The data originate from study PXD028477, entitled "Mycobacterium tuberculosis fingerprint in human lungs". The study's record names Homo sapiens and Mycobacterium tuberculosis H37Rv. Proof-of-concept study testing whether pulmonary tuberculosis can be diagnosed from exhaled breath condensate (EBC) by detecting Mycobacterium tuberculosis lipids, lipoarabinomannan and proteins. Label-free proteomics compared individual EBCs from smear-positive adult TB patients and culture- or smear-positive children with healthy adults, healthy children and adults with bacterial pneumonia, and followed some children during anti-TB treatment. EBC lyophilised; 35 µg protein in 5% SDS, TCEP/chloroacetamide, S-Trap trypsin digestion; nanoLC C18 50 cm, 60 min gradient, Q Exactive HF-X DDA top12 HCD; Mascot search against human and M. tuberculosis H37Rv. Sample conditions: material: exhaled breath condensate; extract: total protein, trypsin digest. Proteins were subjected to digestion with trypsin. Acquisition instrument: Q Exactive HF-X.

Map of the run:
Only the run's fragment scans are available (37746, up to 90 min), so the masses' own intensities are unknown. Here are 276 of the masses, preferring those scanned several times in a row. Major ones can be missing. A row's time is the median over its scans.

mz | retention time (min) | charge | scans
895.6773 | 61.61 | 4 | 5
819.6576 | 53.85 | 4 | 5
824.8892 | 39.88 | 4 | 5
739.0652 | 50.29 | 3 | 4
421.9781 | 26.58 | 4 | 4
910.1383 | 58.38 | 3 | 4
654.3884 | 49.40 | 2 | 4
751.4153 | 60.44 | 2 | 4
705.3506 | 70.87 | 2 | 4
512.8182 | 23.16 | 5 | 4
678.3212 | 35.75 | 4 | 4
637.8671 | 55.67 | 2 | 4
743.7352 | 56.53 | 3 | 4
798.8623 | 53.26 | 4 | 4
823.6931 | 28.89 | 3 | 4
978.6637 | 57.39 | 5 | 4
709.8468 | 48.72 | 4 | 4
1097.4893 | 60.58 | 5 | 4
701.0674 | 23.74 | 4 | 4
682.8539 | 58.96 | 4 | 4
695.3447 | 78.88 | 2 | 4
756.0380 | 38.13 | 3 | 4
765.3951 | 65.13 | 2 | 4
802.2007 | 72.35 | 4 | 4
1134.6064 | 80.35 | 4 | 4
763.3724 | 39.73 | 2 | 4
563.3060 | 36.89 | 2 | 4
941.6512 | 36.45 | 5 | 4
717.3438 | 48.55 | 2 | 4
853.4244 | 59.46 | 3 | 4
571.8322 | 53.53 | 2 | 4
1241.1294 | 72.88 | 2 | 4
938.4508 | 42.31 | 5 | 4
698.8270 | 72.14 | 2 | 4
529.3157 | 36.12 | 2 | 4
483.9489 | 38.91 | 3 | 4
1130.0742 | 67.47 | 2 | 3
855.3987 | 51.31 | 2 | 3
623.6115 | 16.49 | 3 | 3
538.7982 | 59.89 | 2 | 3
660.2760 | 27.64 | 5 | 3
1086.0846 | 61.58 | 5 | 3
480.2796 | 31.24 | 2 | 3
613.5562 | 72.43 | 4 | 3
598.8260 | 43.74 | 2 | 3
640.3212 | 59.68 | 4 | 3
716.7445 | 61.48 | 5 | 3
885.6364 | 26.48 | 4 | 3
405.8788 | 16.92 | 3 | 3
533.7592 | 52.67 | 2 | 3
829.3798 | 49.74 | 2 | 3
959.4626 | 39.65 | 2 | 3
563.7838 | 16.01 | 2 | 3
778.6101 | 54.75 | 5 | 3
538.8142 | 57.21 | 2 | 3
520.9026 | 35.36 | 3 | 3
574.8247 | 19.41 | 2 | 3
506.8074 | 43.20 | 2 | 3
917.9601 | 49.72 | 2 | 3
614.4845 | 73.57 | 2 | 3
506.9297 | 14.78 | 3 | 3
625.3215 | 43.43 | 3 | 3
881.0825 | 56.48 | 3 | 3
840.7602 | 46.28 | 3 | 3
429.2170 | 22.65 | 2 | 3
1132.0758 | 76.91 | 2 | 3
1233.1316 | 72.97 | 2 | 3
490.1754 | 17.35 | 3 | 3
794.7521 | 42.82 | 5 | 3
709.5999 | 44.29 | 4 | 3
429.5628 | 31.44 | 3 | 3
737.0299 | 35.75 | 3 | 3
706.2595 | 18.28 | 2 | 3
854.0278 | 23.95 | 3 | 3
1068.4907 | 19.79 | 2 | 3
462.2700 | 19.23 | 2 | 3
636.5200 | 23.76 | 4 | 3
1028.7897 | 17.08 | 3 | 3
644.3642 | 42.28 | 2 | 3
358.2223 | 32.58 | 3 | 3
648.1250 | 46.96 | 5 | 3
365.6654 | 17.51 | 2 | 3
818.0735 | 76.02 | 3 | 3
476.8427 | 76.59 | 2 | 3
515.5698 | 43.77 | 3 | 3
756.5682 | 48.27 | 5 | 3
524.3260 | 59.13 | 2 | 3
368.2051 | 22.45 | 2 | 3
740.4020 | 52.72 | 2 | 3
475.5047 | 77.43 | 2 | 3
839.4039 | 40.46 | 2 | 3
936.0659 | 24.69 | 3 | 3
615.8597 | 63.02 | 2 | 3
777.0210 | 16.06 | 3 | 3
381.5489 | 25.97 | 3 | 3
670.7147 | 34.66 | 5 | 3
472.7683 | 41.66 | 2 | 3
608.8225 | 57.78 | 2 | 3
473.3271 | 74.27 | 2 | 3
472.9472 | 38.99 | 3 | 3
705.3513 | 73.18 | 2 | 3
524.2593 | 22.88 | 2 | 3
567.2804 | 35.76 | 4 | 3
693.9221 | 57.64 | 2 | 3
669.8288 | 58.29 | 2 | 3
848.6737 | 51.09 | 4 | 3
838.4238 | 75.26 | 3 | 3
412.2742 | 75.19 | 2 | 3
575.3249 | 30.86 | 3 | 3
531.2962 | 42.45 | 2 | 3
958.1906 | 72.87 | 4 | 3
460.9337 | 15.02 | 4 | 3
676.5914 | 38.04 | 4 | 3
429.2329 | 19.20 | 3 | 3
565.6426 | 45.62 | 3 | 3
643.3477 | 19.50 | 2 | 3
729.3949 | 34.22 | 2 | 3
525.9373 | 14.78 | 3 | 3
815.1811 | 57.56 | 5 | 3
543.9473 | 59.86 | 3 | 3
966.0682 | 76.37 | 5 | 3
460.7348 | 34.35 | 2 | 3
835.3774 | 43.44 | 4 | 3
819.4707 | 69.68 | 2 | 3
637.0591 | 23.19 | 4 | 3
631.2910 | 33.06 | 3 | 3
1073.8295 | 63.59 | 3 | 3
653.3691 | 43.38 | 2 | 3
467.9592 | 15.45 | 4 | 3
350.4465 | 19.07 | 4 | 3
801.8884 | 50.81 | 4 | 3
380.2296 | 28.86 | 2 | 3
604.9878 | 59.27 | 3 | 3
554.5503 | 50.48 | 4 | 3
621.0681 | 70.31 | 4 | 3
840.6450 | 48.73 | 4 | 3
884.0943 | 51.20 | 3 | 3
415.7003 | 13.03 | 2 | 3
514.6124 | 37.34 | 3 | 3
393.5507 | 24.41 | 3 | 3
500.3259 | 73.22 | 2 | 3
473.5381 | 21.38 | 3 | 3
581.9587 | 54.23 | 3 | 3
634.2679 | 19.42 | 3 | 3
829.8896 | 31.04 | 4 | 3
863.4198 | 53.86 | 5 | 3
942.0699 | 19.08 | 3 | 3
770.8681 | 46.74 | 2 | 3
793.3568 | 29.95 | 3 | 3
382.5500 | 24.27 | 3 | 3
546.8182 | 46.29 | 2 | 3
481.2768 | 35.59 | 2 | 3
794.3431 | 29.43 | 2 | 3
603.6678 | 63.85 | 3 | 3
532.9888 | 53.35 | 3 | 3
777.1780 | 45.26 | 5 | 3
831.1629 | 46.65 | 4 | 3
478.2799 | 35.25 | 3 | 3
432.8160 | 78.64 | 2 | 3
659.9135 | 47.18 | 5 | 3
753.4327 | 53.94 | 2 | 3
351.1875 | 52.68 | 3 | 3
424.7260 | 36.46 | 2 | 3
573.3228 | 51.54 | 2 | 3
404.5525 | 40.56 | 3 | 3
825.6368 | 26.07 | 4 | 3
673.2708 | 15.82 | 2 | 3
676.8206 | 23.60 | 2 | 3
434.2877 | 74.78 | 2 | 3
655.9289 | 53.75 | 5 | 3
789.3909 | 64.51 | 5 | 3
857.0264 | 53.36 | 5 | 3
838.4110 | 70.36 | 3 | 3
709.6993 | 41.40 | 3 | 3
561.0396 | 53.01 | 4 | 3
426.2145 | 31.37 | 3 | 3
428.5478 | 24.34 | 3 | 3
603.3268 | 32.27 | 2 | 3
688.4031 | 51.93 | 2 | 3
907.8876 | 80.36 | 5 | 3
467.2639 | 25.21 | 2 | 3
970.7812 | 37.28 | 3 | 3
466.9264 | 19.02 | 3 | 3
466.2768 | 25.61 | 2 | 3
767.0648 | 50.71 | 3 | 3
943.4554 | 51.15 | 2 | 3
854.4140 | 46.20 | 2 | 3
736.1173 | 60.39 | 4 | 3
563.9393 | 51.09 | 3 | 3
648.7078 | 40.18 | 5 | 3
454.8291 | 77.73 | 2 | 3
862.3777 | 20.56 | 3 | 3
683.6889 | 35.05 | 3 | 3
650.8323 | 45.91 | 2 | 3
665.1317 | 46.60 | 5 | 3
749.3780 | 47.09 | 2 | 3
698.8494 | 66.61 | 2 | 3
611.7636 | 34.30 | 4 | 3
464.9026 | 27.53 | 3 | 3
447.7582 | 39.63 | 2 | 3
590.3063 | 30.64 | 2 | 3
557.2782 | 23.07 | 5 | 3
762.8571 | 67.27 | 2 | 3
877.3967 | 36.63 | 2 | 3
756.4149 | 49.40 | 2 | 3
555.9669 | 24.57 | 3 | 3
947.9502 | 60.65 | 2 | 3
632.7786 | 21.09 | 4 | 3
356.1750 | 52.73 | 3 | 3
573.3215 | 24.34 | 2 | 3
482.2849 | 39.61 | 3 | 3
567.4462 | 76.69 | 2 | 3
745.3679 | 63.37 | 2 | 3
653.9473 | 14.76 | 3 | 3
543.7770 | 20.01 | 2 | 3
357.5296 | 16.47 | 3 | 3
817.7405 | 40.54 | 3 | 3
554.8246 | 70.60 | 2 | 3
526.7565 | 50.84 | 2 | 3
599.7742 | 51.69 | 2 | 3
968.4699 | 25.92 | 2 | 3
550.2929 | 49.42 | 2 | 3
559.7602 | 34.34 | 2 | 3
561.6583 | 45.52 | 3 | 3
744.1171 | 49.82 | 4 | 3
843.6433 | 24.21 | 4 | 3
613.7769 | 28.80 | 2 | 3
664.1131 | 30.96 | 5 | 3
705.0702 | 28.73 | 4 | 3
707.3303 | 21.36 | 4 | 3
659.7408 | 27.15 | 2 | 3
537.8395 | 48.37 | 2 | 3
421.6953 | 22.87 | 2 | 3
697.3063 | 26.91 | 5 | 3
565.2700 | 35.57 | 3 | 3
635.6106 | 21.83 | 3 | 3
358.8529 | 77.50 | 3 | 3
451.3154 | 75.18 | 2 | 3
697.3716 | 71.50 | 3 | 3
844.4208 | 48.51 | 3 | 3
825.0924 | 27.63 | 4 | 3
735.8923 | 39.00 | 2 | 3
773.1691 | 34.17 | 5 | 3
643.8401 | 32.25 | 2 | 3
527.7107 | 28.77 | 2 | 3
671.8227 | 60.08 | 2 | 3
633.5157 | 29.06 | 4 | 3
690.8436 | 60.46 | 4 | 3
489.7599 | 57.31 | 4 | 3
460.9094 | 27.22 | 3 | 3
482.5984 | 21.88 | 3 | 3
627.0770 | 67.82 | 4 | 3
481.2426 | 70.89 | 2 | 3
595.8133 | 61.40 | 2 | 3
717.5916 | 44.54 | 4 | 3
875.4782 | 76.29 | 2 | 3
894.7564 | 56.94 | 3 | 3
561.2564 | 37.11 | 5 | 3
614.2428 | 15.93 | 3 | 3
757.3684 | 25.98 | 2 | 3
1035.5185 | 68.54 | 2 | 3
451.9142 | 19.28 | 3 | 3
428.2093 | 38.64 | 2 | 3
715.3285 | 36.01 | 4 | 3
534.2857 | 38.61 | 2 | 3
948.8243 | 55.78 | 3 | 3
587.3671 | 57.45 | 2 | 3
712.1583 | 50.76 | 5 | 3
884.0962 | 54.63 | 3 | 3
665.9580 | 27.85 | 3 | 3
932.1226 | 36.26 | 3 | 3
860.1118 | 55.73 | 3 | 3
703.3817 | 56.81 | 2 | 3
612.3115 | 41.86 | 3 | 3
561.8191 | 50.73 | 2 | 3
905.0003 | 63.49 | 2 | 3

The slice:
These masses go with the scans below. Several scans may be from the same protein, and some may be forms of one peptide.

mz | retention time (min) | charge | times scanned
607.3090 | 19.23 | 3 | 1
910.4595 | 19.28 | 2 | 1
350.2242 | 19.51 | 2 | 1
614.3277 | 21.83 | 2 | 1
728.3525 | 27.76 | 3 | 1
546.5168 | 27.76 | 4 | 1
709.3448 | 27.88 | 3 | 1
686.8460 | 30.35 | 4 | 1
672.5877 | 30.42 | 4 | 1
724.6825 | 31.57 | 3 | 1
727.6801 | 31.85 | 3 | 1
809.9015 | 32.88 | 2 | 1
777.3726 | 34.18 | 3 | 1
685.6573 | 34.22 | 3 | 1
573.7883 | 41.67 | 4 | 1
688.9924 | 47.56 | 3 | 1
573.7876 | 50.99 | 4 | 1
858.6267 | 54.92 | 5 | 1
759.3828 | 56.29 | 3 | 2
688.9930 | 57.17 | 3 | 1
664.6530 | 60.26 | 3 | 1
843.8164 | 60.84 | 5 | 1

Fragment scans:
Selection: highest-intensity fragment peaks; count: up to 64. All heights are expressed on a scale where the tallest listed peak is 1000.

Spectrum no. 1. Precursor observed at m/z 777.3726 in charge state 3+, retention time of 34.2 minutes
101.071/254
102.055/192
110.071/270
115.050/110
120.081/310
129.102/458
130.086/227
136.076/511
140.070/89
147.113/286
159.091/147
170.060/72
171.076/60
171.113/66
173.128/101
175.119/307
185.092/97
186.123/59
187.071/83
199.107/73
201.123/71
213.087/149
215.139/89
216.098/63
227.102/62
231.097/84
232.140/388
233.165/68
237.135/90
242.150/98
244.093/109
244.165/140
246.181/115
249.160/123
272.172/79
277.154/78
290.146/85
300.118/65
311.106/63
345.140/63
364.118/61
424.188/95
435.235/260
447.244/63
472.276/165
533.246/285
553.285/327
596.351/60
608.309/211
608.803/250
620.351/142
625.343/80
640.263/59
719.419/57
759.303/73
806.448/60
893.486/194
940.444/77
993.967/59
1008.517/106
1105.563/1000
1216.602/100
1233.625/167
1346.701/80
Peak annotations: y1 = 175.119; y3 = 435.235; y4 = 620.351; y5 = 719.419; y6 = 806.448; y7 = 893.486; y7 2+ = 447.244; y8 = 1008.517; y9 = 1105.563; y9 2+ = 553.285; y10 = 1233.625; y11 = 1346.701; b2 = 115.050; b3 = 244.093; b4 = 345.140; y10-NH3 = 1216.602; y10-H2O 2+ = 608.309; y10-NH3 2+ = 608.803; a3 = 216.098; PD-CO internal = 185.092; GE internal = 187.071; PD internal = 213.087; ET internal = 231.097; IQ internal = 242.150; YL-CO internal = 249.160; YL internal = 277.154; PDS internal = 300.118; M[+15.9949]Y internal = 311.106; SEM[+15.9949] internal = 364.118; M[+15.9949]YL internal = 424.188; imm. Q = 101.071; imm. E = 102.055; imm. Y = 136.076
Suggested sequence: GGETSEM[+15.9949]YLIQPDSSVK[+57.0215]PYR
Estimated confidence: 90%

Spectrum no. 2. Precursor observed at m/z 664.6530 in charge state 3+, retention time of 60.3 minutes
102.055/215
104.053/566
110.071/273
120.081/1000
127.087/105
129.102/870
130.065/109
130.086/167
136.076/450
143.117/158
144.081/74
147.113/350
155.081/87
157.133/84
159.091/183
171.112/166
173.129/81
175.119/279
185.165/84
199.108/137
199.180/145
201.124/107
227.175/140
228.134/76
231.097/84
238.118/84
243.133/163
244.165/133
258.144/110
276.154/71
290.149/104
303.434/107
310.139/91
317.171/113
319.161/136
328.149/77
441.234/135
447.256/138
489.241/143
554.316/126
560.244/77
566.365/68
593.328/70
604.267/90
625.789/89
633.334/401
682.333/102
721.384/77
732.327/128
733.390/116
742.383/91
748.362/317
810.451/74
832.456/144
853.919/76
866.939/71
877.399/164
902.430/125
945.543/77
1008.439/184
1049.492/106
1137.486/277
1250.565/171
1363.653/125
Peak annotations: y1 = 147.113; y3 = 319.161; y4 = 447.256; y5 = 633.334; y5 2+ = 317.171; y6 = 748.362; y7 = 877.399; y8 = 1008.439; y9 = 1137.486; y10 = 1250.565; y10 2+ = 625.789; y11 = 1363.653; y11 2+ = 682.333; y14 2+ = 853.919; b7 = 742.383; y1-H2O = 129.102; y1-NH3 = 130.086; y9-H2O 2+ = 560.244; PTE-H2O internal = 310.139; PTE internal = 328.149; PTEL internal = 441.234; PTELL internal = 554.316; imm. E = 102.055; imm. M = 104.053; imm. W = 159.091
Suggested sequence: MGPTELLIEMEDWKGDK
Estimated confidence: 99%
Further peaks fit a co-eluting peptide: KVEGTAFVIFGIQDGEQR [z=3] - y1 = 175.119; y4 = 489.241; y5 = 604.267; y6 = 732.327; b7 = 733.390; b8 = 832.456; y8 = 902.430; b9 = 945.543

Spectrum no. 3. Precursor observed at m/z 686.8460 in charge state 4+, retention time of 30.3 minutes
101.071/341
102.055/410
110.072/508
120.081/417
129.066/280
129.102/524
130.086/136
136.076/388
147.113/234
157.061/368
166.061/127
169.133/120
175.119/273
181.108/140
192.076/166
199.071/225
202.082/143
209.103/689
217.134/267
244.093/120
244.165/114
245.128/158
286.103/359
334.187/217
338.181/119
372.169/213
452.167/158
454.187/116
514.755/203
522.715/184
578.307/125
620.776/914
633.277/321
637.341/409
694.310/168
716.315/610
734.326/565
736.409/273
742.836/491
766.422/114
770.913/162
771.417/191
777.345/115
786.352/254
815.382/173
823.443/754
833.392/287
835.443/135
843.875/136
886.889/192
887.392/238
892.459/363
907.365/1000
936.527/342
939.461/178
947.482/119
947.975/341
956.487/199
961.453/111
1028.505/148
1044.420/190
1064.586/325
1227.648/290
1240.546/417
Peak annotations: y1 = 175.119; y2 = 338.181; y4 = 637.341; y5 = 736.409; y6 = 823.443; y7 = 936.527; y8 = 1064.586; y9 = 1227.648; y12 2+ = 770.913; y13 2+ = 835.443; y14 2+ = 892.459; y15 2+ = 956.487; b2 = 209.103; b3 = 372.169; b6 = 633.277; b7 = 734.326; b8 = 833.392; b9 = 961.453; y15-H2O 2+ = 947.482; y15-NH3 2+ = 947.975; b7-H2O = 716.315; b8-H2O = 815.382; a2 = 181.108; NE internal = 244.093; imm. Q = 101.071; imm. E = 102.055; imm. H = 110.072; imm. F = 120.081; imm. Y = 136.076; y12 2+ isotope = 771.417
Suggested sequence: AHYGGFTVQNEANKYQISVNK[+57.0215]YR
Estimated confidence: 75%

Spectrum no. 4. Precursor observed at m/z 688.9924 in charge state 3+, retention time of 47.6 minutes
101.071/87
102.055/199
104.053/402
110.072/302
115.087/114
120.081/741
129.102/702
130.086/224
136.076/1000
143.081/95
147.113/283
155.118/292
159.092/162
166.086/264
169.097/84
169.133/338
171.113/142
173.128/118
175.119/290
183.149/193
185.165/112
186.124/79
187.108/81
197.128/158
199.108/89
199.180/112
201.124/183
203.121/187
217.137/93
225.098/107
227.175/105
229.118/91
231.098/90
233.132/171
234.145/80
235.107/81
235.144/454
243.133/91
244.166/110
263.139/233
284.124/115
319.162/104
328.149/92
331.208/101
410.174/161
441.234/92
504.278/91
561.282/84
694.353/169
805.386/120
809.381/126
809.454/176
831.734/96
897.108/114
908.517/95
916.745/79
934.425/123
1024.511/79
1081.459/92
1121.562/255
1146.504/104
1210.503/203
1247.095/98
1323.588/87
Against scan 2, this peptide measures about 73.02 Da heavier. Shared peaks include that scan's y1 and y3. Shifted by that mass: scan 2's y8 to 1081.459, y9 to 1210.503, y10 to 1323.588.
Peak annotations: y1 = 147.113; y3 = 319.162; y4 = 504.278; y6 = 805.386; y7 = 934.425; y8 = 1081.459; y9 = 1210.503; y10 = 1323.588; y1-H2O = 129.102; y1-NH3 = 130.086; y9-CH4SO = 1146.504; imm. E = 102.055; imm. M = 104.053; imm. W = 159.092
Suggested sequence: MGPTELLIEM[+15.9949]EDWK[+57.0215]GDK
Estimated confidence: 70%

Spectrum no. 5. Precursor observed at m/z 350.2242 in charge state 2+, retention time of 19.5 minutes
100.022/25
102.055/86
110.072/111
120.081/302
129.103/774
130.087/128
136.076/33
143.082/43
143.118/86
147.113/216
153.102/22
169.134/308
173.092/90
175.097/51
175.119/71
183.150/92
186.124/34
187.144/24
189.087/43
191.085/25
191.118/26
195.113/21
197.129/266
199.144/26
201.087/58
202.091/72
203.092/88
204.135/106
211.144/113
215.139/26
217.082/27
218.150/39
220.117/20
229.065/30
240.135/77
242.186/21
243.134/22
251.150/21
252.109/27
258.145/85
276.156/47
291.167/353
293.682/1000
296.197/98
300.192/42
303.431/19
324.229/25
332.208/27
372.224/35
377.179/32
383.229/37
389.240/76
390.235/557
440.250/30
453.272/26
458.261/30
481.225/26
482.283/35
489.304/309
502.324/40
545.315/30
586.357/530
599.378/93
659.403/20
Peak annotations: y1 = 147.113; y2 = 204.135; y3 = 291.167; y4 = 390.235; y5 = 489.304; y6 = 586.357; y6 2+ = 293.682; b2 = 211.144; y1-H2O = 129.103; y1-NH3 = 130.087; y2-H2O = 186.124; y4-H2O = 372.224; a2 = 183.150; PV-CO internal = 169.134; PV internal = 197.129; VV internal = 199.144; PVV internal = 296.197; PVVS internal = 383.229; PVVSG internal = 440.250
Suggested sequence: IPVVSGK
Estimated confidence: 99%

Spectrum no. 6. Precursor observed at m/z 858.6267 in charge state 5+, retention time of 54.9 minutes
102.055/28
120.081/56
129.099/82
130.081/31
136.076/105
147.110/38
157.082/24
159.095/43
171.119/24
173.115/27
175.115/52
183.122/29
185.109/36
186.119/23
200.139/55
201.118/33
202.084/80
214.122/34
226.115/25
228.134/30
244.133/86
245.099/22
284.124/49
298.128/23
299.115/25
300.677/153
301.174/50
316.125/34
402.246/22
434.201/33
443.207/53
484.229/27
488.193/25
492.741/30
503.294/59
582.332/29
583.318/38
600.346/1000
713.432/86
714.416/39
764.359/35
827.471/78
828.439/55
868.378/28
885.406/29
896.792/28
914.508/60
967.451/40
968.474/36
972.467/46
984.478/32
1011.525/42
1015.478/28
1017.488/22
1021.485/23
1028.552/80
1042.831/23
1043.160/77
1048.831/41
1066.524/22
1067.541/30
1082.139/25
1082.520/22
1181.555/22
Peak annotations: y3 = 402.246; y4 = 503.294; y5 = 600.346; y5 2+ = 300.677; y6 = 713.432; y7 = 827.471; y8 = 914.508; y9 = 1028.552; b2 = 228.134; b7 = 885.406; b7 2+ = 443.207; b8 = 984.478; b8 2+ = 492.741; y5-H2O = 582.332; y5-NH3 = 583.318; y9-NH3 = 1011.525; b7-NH3 = 868.378; b7-H2O 2+ = 434.201; b8-NH3 = 967.451; b8-NH3 2+ = 484.229; b9-NH3 = 1066.524; a2 = 200.139; NS internal = 202.084; NSN internal = 316.125; imm. E = 102.055; imm. Y = 136.076
Suggested sequence: QVK[+57.0215]DNENVVNEYSSELEKHQLYIDETVNSNIPTNLR
Estimated confidence: 30%

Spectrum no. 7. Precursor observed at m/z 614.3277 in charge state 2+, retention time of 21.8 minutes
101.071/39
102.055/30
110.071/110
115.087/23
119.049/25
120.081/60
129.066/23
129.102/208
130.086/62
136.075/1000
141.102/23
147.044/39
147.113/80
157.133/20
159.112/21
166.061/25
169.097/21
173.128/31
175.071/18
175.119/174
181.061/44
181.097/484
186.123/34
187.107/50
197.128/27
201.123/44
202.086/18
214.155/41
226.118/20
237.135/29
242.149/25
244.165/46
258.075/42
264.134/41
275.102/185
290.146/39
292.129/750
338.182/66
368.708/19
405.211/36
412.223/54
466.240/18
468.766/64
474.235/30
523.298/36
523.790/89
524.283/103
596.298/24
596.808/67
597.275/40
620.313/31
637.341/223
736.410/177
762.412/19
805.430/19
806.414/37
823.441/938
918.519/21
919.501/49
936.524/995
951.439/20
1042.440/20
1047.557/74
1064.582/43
Peak annotations: y1 = 175.119; y2 = 338.182; y3 = 523.298; y4 = 637.341; y5 = 736.410; y5 2+ = 368.708; y6 = 823.441; y6 2+ = 412.223; y7 = 936.524; y7 2+ = 468.766; y8 = 1064.582; b2 = 292.129; b3 = 405.211; y4-NH3 = 620.313; y6-H2O = 805.430; y6-NH3 = 806.414; y7-H2O = 918.519; y7-NH3 = 919.501; y8-NH3 = 1047.557; y8-H2O 2+ = 523.790; y8-NH3 2+ = 524.283; b2-NH3 = 275.102; b4-H2O = 474.235; a2 = 264.134; SV-CO internal = 159.112; SV-H2O internal = 169.097; IS-CO internal = 173.128; SV internal = 187.107; IS internal = 201.123; QI-CO internal = 214.155; QI internal = 242.149; imm. Q = 101.071; imm. Y = 136.075
Suggested sequence: YQISVNK[+57.0215]YR
Estimated confidence: 90%

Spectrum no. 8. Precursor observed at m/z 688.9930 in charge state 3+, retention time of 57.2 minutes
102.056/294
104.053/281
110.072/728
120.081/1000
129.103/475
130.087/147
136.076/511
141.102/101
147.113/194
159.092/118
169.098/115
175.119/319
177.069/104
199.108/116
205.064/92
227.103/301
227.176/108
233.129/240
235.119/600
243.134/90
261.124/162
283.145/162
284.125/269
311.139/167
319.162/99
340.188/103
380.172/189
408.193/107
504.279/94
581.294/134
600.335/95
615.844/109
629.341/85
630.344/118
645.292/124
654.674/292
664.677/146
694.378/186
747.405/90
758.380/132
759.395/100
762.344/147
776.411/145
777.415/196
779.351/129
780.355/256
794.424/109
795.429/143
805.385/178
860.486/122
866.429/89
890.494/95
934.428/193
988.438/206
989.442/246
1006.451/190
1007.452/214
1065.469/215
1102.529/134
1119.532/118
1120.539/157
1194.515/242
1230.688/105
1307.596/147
Peak annotations: y1 = 147.113; y3 = 319.162; y4 = 504.279; y6 = 805.385; y7 = 934.428; y8 = 1065.469; y9 = 1194.515; y10 = 1307.596; b2 = 205.064; b6 = 645.292; b7 = 758.380; y1-H2O = 129.103; y1-NH3 = 130.087; b6-CH4SO = 581.294; b7-CH4SO = 694.378; a2 = 177.069; imm. E = 102.056; imm. M = 104.053; imm. W = 159.092
Suggested sequence: M[+15.9949]GPTELLIEMEDWK[+57.0215]GDK
Estimated confidence: 70%

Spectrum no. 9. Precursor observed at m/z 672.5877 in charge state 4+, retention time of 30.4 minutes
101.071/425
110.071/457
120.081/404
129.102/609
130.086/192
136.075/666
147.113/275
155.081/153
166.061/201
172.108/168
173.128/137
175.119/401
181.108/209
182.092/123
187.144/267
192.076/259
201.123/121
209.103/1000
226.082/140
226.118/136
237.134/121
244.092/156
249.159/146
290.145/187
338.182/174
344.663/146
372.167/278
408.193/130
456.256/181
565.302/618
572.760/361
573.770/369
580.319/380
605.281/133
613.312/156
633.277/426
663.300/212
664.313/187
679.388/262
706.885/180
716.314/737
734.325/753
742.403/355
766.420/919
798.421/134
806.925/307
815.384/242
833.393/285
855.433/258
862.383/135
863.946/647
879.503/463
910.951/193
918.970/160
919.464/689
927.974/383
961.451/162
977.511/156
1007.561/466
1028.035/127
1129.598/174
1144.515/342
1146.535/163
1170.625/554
Peak annotations: y1 = 175.119; y2 = 338.182; y4 = 580.319; y5 = 679.388; y6 = 766.420; y7 = 879.503; y8 = 1007.561; y9 = 1170.625; y11 2+ = 706.885; y12 2+ = 742.403; y13 2+ = 806.925; y14 2+ = 863.946; y15 2+ = 927.974; y16 2+ = 977.511; y17 2+ = 1028.035; b2 = 209.103; b3 = 372.167; b6 = 633.277; b7 = 734.325; b8 = 833.393; b9 = 961.451; y14-NH3 2+ = 855.433; y15-H2O 2+ = 918.970; y15-NH3 2+ = 919.464; b7-H2O = 716.314; b8-H2O = 815.384; b8-H2O 2+ = 408.193; a2 = 181.108; a6 = 605.281; TV-CO internal = 173.128; TV internal = 201.123; NE-H2O internal = 226.082; NE internal = 244.092; imm. Q = 101.071; imm. H = 110.071; imm. F = 120.081; imm. Y = 136.075
Suggested sequence: AHYGGFTVQNEANKYQISVNKYR
Estimated confidence: 99%

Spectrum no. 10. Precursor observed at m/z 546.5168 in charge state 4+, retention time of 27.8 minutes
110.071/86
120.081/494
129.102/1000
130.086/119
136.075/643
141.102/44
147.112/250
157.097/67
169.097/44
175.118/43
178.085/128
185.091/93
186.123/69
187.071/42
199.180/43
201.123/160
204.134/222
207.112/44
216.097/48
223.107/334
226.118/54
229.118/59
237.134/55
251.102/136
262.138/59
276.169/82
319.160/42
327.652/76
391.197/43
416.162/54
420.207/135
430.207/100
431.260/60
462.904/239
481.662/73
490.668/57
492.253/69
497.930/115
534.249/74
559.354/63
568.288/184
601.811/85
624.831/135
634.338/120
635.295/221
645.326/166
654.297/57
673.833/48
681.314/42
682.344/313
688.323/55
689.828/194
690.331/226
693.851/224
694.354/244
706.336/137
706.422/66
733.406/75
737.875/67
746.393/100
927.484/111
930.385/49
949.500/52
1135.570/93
Peak annotations: y1 = 147.112; y2 = 204.134; y3 = 319.160; y4 = 420.207; y5 = 534.249; y6 = 635.295; y7 = 706.336; b3 = 430.207; b11 2+ = 689.828; y1-H2O = 129.102; y1-NH3 = 130.086; y2-H2O = 186.123; y7-H2O = 688.323; b11-NH3 2+ = 681.314; imm. F = 120.081; imm. Y = 136.075; b11 2+ isotope = 690.331
Suggested sequence: KWDPYK[+57.0215]QGFGNVATNTDGK
Estimated confidence: 65%

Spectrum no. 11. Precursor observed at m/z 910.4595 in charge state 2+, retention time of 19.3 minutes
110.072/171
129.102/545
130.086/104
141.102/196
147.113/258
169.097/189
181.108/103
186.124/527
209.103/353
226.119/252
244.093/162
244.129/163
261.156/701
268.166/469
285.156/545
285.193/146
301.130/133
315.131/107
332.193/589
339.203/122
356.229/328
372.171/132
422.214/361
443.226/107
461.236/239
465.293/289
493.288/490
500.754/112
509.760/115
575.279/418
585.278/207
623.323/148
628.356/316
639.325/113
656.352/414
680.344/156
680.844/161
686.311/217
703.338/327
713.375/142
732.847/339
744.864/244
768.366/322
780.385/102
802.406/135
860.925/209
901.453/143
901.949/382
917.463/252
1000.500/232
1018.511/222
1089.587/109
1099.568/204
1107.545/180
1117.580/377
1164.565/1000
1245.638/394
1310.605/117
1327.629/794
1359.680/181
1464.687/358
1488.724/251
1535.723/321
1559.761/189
Peak annotations: y1 = 147.113; y2 = 261.156; y3 = 332.193; y4 = 461.236; y5 = 575.279; y6 = 703.338; y7 = 802.406; y10 = 1107.545; y11 = 1164.565; y12 = 1327.629; y13 = 1464.687; y13 2+ = 732.847; y14 = 1535.723; y14 2+ = 768.366; y15 2+ = 860.925; b2 = 285.193; b3 = 356.229; b4 = 493.288; b5 = 656.352; b6 = 713.375; b8 = 917.463; b9 = 1018.511; b9 2+ = 509.760; b10 = 1117.580; b11 = 1245.638; b11 2+ = 623.323; b12 = 1359.680; b12 2+ = 680.344; b13 = 1488.724; b13 2+ = 744.864; b14 = 1559.761; b14 2+ = 780.385; y1-H2O = 129.102; y1-NH3 = 130.086; y2-NH3 = 244.129; y4-H2O = 443.226; y6-NH3 = 686.311; y12-NH3 = 1310.605; b2-NH3 = 268.166; b3-NH3 = 339.203; b5-NH3 = 639.325; b9-H2O = 1000.500; b9-H2O 2+ = 500.754; b10-H2O = 1099.568; a4 = 465.293; a5 = 628.356; a10 = 1089.587; precursor-H2O 2+ = 901.453; precursor-NH3 2+ = 901.949; AH-CO internal = 181.108; AH internal = 209.103; NE internal = 244.093; HY internal = 301.130; NEA internal = 315.131; imm. H = 110.072; b12 2+ isotope = 680.844
Suggested sequence: VK[+57.0215]AHYGGFTVQNEANK
Estimated confidence: 75%

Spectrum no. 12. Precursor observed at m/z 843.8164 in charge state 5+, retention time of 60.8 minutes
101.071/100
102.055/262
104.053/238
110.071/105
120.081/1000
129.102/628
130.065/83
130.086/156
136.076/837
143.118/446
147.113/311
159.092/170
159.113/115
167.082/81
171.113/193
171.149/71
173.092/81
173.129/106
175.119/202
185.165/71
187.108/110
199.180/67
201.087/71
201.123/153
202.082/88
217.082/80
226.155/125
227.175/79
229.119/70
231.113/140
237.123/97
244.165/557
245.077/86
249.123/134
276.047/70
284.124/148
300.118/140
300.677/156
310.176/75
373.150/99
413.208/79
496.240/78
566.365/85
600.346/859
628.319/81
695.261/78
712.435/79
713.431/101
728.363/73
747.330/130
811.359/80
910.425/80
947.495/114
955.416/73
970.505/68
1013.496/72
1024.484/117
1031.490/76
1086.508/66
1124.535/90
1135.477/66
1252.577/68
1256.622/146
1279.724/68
Peak annotations: y1 = 175.119; y5 = 600.346; y5 2+ = 300.677; y6 = 713.431; b7 = 811.359; b8 = 910.425; b11 = 1252.577; y13-NH3 2+ = 728.363; a1 = 101.071; imm. E = 102.055; imm. H = 110.071; imm. Y = 136.076
Suggested sequence: QVKDN[-17.0265]ENVVNEYSSELEKHQLYIDETVNSNIPTNLR
Estimated confidence: 10%
Alternatives: QVKDNEN[-17.0265]VVNEYSSELEKHQLYIDETVNSNIPTNLR (10%); QVKDNENVVN[-17.0265]EYSSELEKHQLYIDETVNSNIPTNLR (5%)

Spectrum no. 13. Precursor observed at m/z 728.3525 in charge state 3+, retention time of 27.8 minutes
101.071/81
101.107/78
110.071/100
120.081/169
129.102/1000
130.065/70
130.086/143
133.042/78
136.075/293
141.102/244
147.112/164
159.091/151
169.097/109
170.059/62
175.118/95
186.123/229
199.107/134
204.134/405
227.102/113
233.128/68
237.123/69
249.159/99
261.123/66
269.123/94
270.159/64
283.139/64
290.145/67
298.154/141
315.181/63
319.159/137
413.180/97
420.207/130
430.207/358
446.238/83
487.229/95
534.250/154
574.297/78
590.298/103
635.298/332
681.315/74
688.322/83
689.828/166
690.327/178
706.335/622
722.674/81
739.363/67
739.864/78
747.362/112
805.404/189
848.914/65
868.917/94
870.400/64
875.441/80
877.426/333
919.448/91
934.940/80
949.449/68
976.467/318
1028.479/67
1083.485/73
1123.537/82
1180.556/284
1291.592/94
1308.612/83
Peak annotations: y1 = 147.112; y2 = 204.134; y3 = 319.159; y4 = 420.207; y5 = 534.250; y6 = 635.298; y7 = 706.335; y8 = 805.404; y9 = 919.448; y10 = 976.467; y11 = 1123.537; y12 = 1180.556; y13 = 1308.612; y14 2+ = 747.362; y16 2+ = 877.426; y17 2+ = 934.940; b2 = 315.181; b3 = 430.207; b5 = 690.327; b6 = 875.441; b11 2+ = 689.828; b12 2+ = 739.363; y1-H2O = 129.102; y1-NH3 = 130.086; y2-H2O = 186.123; y7-H2O = 688.322; y13-NH3 = 1291.592; y16-NH3 2+ = 868.917; b2-NH3 = 298.154; b3-NH3 = 413.180; b11-NH3 2+ = 681.315; a1 = 101.107; precursor-NH3 3+ = 722.674; PY-CO internal = 233.128; PY internal = 261.123; PYK[+57.0215] internal = 446.238; PYK[+57.0215]Q internal = 574.297; imm. Q = 101.071; imm. F = 120.081; imm. Y = 136.075; imm. W = 159.091; b12 2+ isotope = 739.864
Suggested sequence: KWDPYK[+57.0215]QGFGNVATNTDGK
Estimated confidence: 90%

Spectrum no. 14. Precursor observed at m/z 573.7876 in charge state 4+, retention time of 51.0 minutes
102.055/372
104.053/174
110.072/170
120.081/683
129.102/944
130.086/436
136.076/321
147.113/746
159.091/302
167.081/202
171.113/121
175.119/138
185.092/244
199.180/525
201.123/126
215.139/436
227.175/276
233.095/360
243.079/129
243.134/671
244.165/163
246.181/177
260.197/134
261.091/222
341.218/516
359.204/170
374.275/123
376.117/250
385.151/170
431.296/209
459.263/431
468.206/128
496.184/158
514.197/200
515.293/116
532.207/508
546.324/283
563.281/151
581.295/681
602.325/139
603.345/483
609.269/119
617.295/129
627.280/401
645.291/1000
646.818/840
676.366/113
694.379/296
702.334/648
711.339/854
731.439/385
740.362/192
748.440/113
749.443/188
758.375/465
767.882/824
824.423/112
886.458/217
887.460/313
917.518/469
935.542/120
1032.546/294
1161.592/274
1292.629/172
Peak annotations: y1 = 147.113; y2 = 246.181; y3 = 431.296; y4 = 546.324; y5 = 603.345; y6 = 731.439; y7 = 917.518; y7 2+ = 459.263; y8 = 1032.546; y9 = 1161.592; y9 2+ = 581.295; y10 = 1292.629; y10 2+ = 646.818; y11 2+ = 711.339; y12 2+ = 767.882; y13 2+ = 824.423; b5 = 532.207; b6 = 645.291; b7 = 758.375; y1-H2O = 129.102; y1-NH3 = 130.086; y11-H2O 2+ = 702.334; b4-H2O = 385.151; b5-CH4SO = 468.206; b5-H2O = 514.197; b6-H2O = 627.280; b7-CH4SO = 694.379; b7-H2O = 740.362; a6 = 617.295; LL-CO internal = 199.180; EL-CO internal = 215.139; LL internal = 227.175; EM-CO internal = 233.095; EM-H2O internal = 243.079; EL internal = 243.134; EM internal = 261.091; MED internal = 376.117; imm. E = 102.055; imm. M = 104.053; imm. W = 159.091
Suggested sequence: M[+15.9949]GPTELLIEMEDWKGDK[+57.0215]VK
Estimated confidence: 60%
Alternatives: M[+15.9949]GPTELLIEMEDWK[+57.0215]GDKVK (5%)

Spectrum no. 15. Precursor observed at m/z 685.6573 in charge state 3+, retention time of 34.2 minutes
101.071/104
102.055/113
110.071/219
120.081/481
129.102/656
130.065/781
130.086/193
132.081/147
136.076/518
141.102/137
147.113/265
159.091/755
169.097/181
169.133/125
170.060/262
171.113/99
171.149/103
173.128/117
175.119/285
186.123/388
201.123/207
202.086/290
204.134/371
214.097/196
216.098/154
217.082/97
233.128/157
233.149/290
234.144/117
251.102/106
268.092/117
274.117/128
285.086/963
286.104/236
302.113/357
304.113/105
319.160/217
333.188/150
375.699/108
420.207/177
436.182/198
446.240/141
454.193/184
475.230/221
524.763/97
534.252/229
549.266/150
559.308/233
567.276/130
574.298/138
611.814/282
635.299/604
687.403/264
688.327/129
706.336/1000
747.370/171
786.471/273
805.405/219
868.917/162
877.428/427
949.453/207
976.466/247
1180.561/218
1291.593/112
Against scan 13, this peptide measures about 128.09 Da lighter. Shared peaks include that scan's y5, y6, y7, y8, y10, y12, y14 2+ and y16 2+. Shifted by that mass: that scan's b3 to 302.113 (b2 here).
Peak annotations: y1 = 147.113; y2 = 204.134; y3 = 319.160; y4 = 420.207; y5 = 534.252; y6 = 635.299; y7 = 706.336; y8 = 805.405; y10 = 976.466; y12 = 1180.561; y14 2+ = 747.370; y16 2+ = 877.428; b2 = 302.113; y1-H2O = 129.102; y1-NH3 = 130.086; y2-H2O = 186.123; y7-H2O = 688.327; y13-NH3 = 1291.593; a2 = 274.117; VA internal = 171.113; TN internal = 216.098; TD internal = 217.082; PYK[+57.0215] internal = 446.240; PYK[+57.0215]Q internal = 574.298; imm. Q = 101.071; imm. F = 120.081; imm. Y = 136.076; imm. W = 159.091
Suggested sequence: WDPYK[+57.0215]QGFGNVATNTDGK
Estimated confidence: 75%

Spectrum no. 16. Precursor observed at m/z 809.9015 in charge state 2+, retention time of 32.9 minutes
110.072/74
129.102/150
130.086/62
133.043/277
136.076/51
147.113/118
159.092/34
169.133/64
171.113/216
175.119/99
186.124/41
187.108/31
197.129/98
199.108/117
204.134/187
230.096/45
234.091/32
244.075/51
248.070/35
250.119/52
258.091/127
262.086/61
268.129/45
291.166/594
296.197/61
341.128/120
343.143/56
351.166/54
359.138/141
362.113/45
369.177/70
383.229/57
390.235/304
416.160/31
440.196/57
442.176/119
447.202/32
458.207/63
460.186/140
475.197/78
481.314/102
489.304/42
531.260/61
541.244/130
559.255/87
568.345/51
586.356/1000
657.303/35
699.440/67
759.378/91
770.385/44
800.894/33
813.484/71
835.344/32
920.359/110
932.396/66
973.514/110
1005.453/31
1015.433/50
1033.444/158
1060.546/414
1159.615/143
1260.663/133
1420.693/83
Relative to scan 5, this peptide measures about 919.35 Da heavier. Recurring here: that scan's y1, y2, y3, y4, y5 and y6.
Peak annotations: y1 = 147.113; y2 = 204.134; y3 = 291.166; y4 = 390.235; y5 = 489.304; y6 = 586.356; y7 = 699.440; y8 = 813.484; y9 = 973.514; y10 = 1060.546; y11 = 1159.615; y12 = 1260.663; y13 = 1420.693; y14 2+ = 759.378; b2 = 199.108; b3 = 359.138; b4 = 460.186; b5 = 559.255; b8 = 920.359; b9 = 1033.444; y1-H2O = 129.102; y1-NH3 = 130.086; y2-H2O = 186.124; y2-NH3 = 187.108; y6-H2O = 568.345; b3-H2O = 341.128; b4-H2O = 442.176; b5-H2O = 541.244; b9-H2O = 1015.433; a2 = 171.113; a5 = 531.260; a9 = 1005.453; precursor-H2O 2+ = 800.894; PV-CO internal = 169.133; PV internal = 197.129; PC[+57.0215]-CO internal = 230.096; C[+57.0215]T-CO internal = 234.091; C[+57.0215]T-H2O internal = 244.075; SC[+57.0215] internal = 248.070; PC[+57.0215] internal = 258.091; C[+57.0215]T internal = 262.086; PVV internal = 296.197; SC[+57.0215]N internal = 362.113; PVVS internal = 383.229; PC[+57.0215]TV internal = 458.207; SC[+57.0215]NI internal = 475.197; imm. C(cam) = 133.043
Suggested sequence: TPC[+57.0215]TVSC[+57.0215]NIPVVSGK
Estimated confidence: 99%

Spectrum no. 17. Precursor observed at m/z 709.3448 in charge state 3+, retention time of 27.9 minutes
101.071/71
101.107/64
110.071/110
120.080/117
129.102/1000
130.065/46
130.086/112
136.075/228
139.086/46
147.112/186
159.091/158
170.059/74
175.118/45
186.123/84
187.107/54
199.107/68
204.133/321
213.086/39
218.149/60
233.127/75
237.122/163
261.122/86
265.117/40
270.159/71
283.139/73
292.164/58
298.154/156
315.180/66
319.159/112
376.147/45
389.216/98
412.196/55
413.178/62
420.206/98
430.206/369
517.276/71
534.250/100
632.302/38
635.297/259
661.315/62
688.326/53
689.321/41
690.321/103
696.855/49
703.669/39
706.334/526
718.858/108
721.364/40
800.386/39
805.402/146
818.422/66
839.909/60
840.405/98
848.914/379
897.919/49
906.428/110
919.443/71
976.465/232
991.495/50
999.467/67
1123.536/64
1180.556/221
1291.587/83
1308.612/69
Relative to scan 13, this peptide measures about 57.02 Da lighter. Recurring here: scan 13's y6, y7, y8, y9, y10, y11, y12 and y13. Shifted by that mass, divided by the ion's charge: that scan's b6 to 818.422, b11 2+ to 661.315, y14 2+ to 718.858, y16 2+ to 848.914, y17 2+ to 906.428.
Peak annotations: y1 = 147.112; y2 = 204.133; y3 = 319.159; y4 = 420.206; y5 = 534.250; y6 = 635.297; y7 = 706.334; y8 = 805.402; y9 = 919.443; y10 = 976.465; y11 = 1123.536; y12 = 1180.556; y13 = 1308.612; y14 2+ = 718.858; y15 2+ = 800.386; y16 2+ = 848.914; y17 2+ = 906.428; y18 2+ = 999.467; b2 = 315.180; b3 = 430.206; b5 = 690.321; b6 = 818.422; b11 2+ = 661.315; y1-H2O = 129.102; y1-NH3 = 130.086; y2-H2O = 186.123; y2-NH3 = 187.107; y7-H2O = 688.326; y13-NH3 = 1291.587; y16-H2O 2+ = 839.909; y16-NH3 2+ = 840.405; y17-NH3 2+ = 897.919; b2-NH3 = 298.154; b3-H2O = 412.196; b3-NH3 = 413.178; a1 = 101.107; precursor-NH3 3+ = 703.669; DP internal = 213.086; PY-CO internal = 233.127; PY internal = 261.122; YK internal = 292.164; DPY internal = 376.147; PYK internal = 389.216; PYKQ internal = 517.276; PYKQGF internal = 721.364; imm. Q = 101.071; imm. F = 120.080; imm. Y = 136.075; imm. W = 159.091
Suggested sequence: KWDPYKQGFGNVATNTDGK
Estimated confidence: 99%

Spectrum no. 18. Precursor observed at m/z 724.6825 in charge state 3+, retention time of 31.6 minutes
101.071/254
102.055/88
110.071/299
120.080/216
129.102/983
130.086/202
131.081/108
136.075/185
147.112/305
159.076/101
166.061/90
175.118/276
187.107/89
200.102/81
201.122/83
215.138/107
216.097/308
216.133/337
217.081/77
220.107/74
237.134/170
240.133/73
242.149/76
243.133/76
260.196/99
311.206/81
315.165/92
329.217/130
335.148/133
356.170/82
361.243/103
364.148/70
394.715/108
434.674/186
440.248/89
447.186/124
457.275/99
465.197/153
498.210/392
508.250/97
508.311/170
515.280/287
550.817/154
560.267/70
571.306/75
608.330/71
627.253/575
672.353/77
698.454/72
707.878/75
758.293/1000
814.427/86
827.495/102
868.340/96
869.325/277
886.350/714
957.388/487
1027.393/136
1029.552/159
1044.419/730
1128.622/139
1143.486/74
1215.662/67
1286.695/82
Peak annotations: y1 = 175.118; y2 = 335.148; y3 = 498.210; y4 = 627.253; y5 = 758.293; y6 = 886.350; y7 = 957.388; y8 = 1044.419; y9 = 1143.486; b2 = 216.133; b3 = 329.217; b4 = 457.275; b6 = 698.454; b7 = 827.495; b9 = 1029.552; b9 2+ = 515.280; b10 = 1128.622; b11 = 1215.662; b11 2+ = 608.330; b12 = 1286.695; b13 2+ = 707.878; y6-H2O = 868.340; y6-NH3 = 869.325; y6-H2O 2+ = 434.674; y8-NH3 = 1027.393; b3-H2O = 311.206; b4-NH3 = 440.248; SA-CO internal = 131.081; SA internal = 159.076; VS internal = 187.107; AQ internal = 200.102; LE-CO internal = 215.138; ES internal = 217.081; IQ internal = 242.149; LE internal = 243.133; imm. Q = 101.071; imm. E = 102.055; imm. Y = 136.075
Suggested sequence: SKIQKLESDVSAQMEYC[+57.0215]R
Estimated confidence: 98%

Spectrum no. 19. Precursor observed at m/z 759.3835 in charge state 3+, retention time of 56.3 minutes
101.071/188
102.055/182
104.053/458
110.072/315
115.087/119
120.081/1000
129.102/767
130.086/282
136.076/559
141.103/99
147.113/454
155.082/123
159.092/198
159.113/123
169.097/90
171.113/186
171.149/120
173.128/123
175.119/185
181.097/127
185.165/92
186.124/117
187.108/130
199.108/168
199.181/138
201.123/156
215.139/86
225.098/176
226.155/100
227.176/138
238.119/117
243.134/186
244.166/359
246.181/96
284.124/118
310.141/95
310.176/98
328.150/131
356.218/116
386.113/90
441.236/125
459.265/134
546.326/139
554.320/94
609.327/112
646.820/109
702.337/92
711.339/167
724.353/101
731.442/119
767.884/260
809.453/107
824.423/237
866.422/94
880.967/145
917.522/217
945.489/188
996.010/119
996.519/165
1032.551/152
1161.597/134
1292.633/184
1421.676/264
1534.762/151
Against scan 2, this peptide measures about 284.19 Da heavier. Shared peaks include scan 2's y1. Shifted by that mass, divided by the ion's charge: scan 2's y4 to 731.442 (y6 here), y5 to 917.522 (y7 here), y5 2+ to 459.265 (y7 2+ here), y6 to 1032.551 (y8 here), y7 to 1161.597 (y9 here).
Peak annotations: y1 = 147.113; y2 = 246.181; y5 = 546.326; y6 = 731.442; y7 = 917.522; y7 2+ = 459.265; y8 = 1032.551; y9 = 1161.597; y10 = 1292.633; y10 2+ = 646.820; y11 = 1421.676; y11 2+ = 711.339; y12 = 1534.762; y12 2+ = 767.884; y13 2+ = 824.423; y14 2+ = 880.967; y15 2+ = 945.489; y16 2+ = 996.010; y1-H2O = 129.102; y1-NH3 = 130.086; y11-H2O 2+ = 702.337; PTE-H2O internal = 310.141; PTE internal = 328.150; ELL internal = 356.218; PTEL internal = 441.236; PTELL internal = 554.320; imm. E = 102.055; imm. M = 104.053; imm. W = 159.092; y16 2+ isotope = 996.519
Suggested sequence: MGPTELLIEMEDWK[+57.0215]GDKVK
Estimated confidence: 70%

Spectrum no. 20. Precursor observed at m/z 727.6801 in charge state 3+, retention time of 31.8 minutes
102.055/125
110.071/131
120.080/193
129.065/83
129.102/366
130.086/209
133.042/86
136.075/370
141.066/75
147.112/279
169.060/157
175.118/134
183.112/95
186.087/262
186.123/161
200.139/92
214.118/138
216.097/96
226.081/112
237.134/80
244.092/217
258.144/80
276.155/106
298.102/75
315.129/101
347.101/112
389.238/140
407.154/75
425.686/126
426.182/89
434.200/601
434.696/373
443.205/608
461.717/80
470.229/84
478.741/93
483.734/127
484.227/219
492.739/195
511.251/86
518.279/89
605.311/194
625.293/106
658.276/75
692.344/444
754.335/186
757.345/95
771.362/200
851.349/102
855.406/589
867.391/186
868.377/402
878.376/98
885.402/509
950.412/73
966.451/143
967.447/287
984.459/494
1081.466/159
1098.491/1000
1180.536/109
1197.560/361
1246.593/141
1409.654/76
Peak annotations: y1 = 147.112; y2 = 276.155; y3 = 389.238; y4 = 518.279; y5 = 605.311; y6 = 692.344; y7 = 855.406; y9 = 1098.491; y10 = 1197.560; b6 = 771.362; b7 = 885.402; b7 2+ = 443.205; b8 2+ = 492.739; y1-H2O = 129.102; y1-NH3 = 130.086; y2-H2O = 258.144; y9-NH3 = 1081.466; b4-NH3 = 511.251; b5-NH3 = 625.293; b6-NH3 = 754.335; b7-H2O = 867.391; b7-NH3 = 868.377; b7-H2O 2+ = 434.200; b7-NH3 2+ = 434.696; b8-NH3 = 967.447; b8-H2O 2+ = 483.734; b8-NH3 2+ = 484.227; a2 = 200.139; NV-CO internal = 186.123; NV internal = 214.118; NE-CO internal = 216.097; NE-H2O internal = 226.081; NE internal = 244.092; NEY internal = 407.154; imm. E = 102.055; imm. Y = 136.075
Suggested sequence: QVK[+57.0215]DNENVVNEYSSELEK
Estimated confidence: 35%
Alternatives: [+57.0215]-QVKDNENVVNEYSSELEK (25%)

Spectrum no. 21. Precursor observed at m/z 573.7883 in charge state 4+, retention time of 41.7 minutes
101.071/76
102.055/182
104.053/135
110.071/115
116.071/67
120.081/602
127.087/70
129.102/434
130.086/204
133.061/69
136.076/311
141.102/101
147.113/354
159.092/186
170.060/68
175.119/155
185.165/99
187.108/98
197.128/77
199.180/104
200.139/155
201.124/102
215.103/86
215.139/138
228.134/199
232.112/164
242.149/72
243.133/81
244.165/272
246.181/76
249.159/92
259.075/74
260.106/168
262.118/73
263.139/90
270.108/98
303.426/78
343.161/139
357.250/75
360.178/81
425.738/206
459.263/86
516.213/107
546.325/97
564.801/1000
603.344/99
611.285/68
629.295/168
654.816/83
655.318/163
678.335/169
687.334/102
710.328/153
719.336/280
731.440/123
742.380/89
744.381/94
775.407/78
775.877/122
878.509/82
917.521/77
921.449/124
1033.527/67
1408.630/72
Against scan 2, this peptide measures about 300.19 Da heavier. The peaks in common include that scan's b7 and y1. Moved by the same mass, divided by the ion's charge: scan 2's y10 2+ to 775.877 (y12 2+ here).
Peak annotations: y1 = 147.113; y2 = 246.181; y4 = 546.325; y5 = 603.344; y6 = 731.440; y7 = 917.521; y7 2+ = 459.263; y10 2+ = 654.816; y11 2+ = 719.336; y12 2+ = 775.877; b5 = 516.213; b6 = 629.295; b7 = 742.380; y1-H2O = 129.102; y1-NH3 = 130.086; y11-CH4SO 2+ = 687.334; y11-H2O 2+ = 710.328; b6-H2O = 611.285; imm. E = 102.055; imm. M = 104.053; imm. W = 159.092
Suggested sequence: MGPTELLIEM[+15.9949]EDWKGDK[+57.0215]VK
Estimated confidence: 60%
Alternatives: MGPTELLIEM[+15.9949]EDWK[+57.0215]GDKVK (10%); MGPTELLIEM[+15.9949]EDWKGD[+57.0215]KVK (5%)

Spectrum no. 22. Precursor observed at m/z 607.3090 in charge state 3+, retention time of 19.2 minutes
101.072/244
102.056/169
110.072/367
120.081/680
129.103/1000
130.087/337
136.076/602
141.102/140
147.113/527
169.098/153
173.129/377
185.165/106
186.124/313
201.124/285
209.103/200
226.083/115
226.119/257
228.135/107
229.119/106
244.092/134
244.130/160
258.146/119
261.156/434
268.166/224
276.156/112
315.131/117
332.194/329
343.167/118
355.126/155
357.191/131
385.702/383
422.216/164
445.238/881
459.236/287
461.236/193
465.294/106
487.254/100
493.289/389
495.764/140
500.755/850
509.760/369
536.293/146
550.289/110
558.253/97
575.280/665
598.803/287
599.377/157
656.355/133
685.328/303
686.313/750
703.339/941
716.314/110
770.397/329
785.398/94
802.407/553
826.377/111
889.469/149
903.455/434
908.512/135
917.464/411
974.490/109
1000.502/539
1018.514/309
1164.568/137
Peak annotations: y1 = 147.113; y2 = 261.156; y3 = 332.194; y4 = 461.236; y5 = 575.280; y6 = 703.339; y7 = 802.407; y8 = 903.455; y11 = 1164.568; b4 = 493.289; b5 = 656.355; b6 2+ = 357.191; b7 = 770.397; b7 2+ = 385.702; b8 = 917.464; b8 2+ = 459.236; b9 = 1018.514; b9 2+ = 509.760; y1-NH3 = 130.087; y2-NH3 = 244.130; y5-NH3 = 558.253; y6-H2O = 685.328; y6-NH3 = 686.313; y6-H2O 2+ = 343.167; b2-NH3 = 268.166; b9-H2O = 1000.502; b9-H2O 2+ = 500.755; b10-H2O 2+ = 550.289; a1 = 129.103; a4 = 465.294; a8 = 889.469; TV-CO internal = 173.129; TV internal = 201.124; AH internal = 209.103; NE-H2O internal = 226.083; VQ internal = 228.135; NE internal = 244.092; NEA internal = 315.131; imm. Q = 101.072; imm. E = 102.056; imm. H = 110.072; imm. F = 120.081; imm. Y = 136.076
Suggested sequence: [+57.0215]-VKAHYGGFTVQNEANK
Estimated confidence: 40%
Alternatives: VK[+57.0215]AHYGGFTVQNEANK (30%)

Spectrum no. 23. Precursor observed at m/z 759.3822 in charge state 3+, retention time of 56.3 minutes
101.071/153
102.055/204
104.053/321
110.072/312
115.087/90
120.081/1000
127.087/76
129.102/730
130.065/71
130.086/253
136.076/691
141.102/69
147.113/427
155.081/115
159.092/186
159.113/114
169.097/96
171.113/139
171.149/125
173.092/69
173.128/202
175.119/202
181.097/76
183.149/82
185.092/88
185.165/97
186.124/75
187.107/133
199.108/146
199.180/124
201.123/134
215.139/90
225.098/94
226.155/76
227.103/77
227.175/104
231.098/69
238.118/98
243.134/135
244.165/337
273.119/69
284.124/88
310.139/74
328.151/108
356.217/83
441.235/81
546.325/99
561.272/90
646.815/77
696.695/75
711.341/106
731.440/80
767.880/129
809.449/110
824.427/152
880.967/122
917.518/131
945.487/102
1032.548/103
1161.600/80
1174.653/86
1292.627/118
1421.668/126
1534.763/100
Relative to scan 2, the neutral mass is about 284.19 Da heavier. Shared peaks include scan 2's y1. Moved by the same mass: scan 2's y4 to 731.440 (y6 here), y5 to 917.518 (y7 here), y6 to 1032.548 (y8 here), y7 to 1161.600 (y9 here), y8 to 1292.627 (y10 here).
Peak annotations: y1 = 147.113; y5 = 546.325; y6 = 731.440; y7 = 917.518; y8 = 1032.548; y9 = 1161.600; y10 = 1292.627; y10 2+ = 646.815; y11 = 1421.668; y11 2+ = 711.341; y12 = 1534.763; y12 2+ = 767.880; y13 2+ = 824.427; y14 2+ = 880.967; y15 2+ = 945.487; y17 3+ = 696.695; y1-H2O = 129.102; y1-NH3 = 130.086; PTE-H2O internal = 310.139; PTE internal = 328.151; ELL internal = 356.217; PTEL internal = 441.235; imm. E = 102.055; imm. M = 104.053; imm. W = 159.092
Suggested sequence: MGPTELLIEMEDWK[+57.0215]GDKVK
Estimated confidence: 60%
Alternatives: MGPTELLIEMEDWKGDK[+57.0215]VK (15%)

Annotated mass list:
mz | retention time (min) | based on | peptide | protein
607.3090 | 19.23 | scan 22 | [+57.0215]-VKAHYGGFTVQNEANK (only a guess) | FGB, if the peptide is right
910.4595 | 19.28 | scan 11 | VK[+57.0215]AHYGGFTVQNEANK (uncertain) | FGB, if the peptide is right
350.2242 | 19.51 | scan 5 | IPVVSGK | FGB
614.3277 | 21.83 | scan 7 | YQISVNK[+57.0215]YR | FGB
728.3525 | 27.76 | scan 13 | KWDPYK[+57.0215]QGFGNVATNTDGK | FGB
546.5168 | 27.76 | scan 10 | KWDPYK[+57.0215]QGFGNVATNTDGK (uncertain) | FGB, if the peptide is right
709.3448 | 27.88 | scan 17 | KWDPYKQGFGNVATNTDGK | FGB
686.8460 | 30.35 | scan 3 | AHYGGFTVQNEANKYQISVNK[+57.0215]YR (uncertain) | FGB, if the peptide is right
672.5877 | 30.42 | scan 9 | AHYGGFTVQNEANKYQISVNKYR | FGB
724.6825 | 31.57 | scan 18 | SKIQKLESDVSAQMEYC[+57.0215]R | FGB
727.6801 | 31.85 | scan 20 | QVK[+57.0215]DNENVVNEYSSELEK (only a guess) | FGB, if the peptide is right
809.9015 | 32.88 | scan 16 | TPC[+57.0215]TVSC[+57.0215]NIPVVSGK | FGB
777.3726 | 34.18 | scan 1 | GGETSEM[+15.9949]YLIQPDSSVK[+57.0215]PYR | FGB
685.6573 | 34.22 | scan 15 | WDPYK[+57.0215]QGFGNVATNTDGK (uncertain) | FGB, if the peptide is right
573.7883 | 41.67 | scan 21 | MGPTELLIEM[+15.9949]EDWKGDK[+57.0215]VK (uncertain) | FGB, if the peptide is right
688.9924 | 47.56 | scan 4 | MGPTELLIEM[+15.9949]EDWK[+57.0215]GDK (uncertain) | FGB, if the peptide is right
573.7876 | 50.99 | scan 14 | M[+15.9949]GPTELLIEMEDWKGDK[+57.0215]VK (uncertain) | FGB, if the peptide is right
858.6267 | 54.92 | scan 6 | QVK[+57.0215]DNENVVNEYSSELEKHQLYIDETVNSNIPTNLR (only a guess) | FGB, if the peptide is right
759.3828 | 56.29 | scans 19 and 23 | MGPTELLIEMEDWK[+57.0215]GDKVK (uncertain) | FGB, if the peptide is right
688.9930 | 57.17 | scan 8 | M[+15.9949]GPTELLIEMEDWK[+57.0215]GDK (uncertain) | FGB, if the peptide is right
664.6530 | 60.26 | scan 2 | MGPTELLIEMEDWKGDK | FGB
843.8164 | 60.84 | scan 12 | QVKDN[-17.0265]ENVVNEYSSELEKHQLYIDETVNSNIPTNLR (only a guess) | FGB, if the peptide is right

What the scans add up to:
- Scans 1, 2, 5, 7, 9, 13, 16, 17 and 18: 8 peptides of Fibrinogen beta chain (FGB, P02675). These scans cover residues 207-239, 248-267, 295-313, 335-351 and 354-376 of its 491 residues. Scans 3, 4, 6, 8, 10, 11, 12, 14, 15, 19, 20, 21, 22 and 23 may belong here too.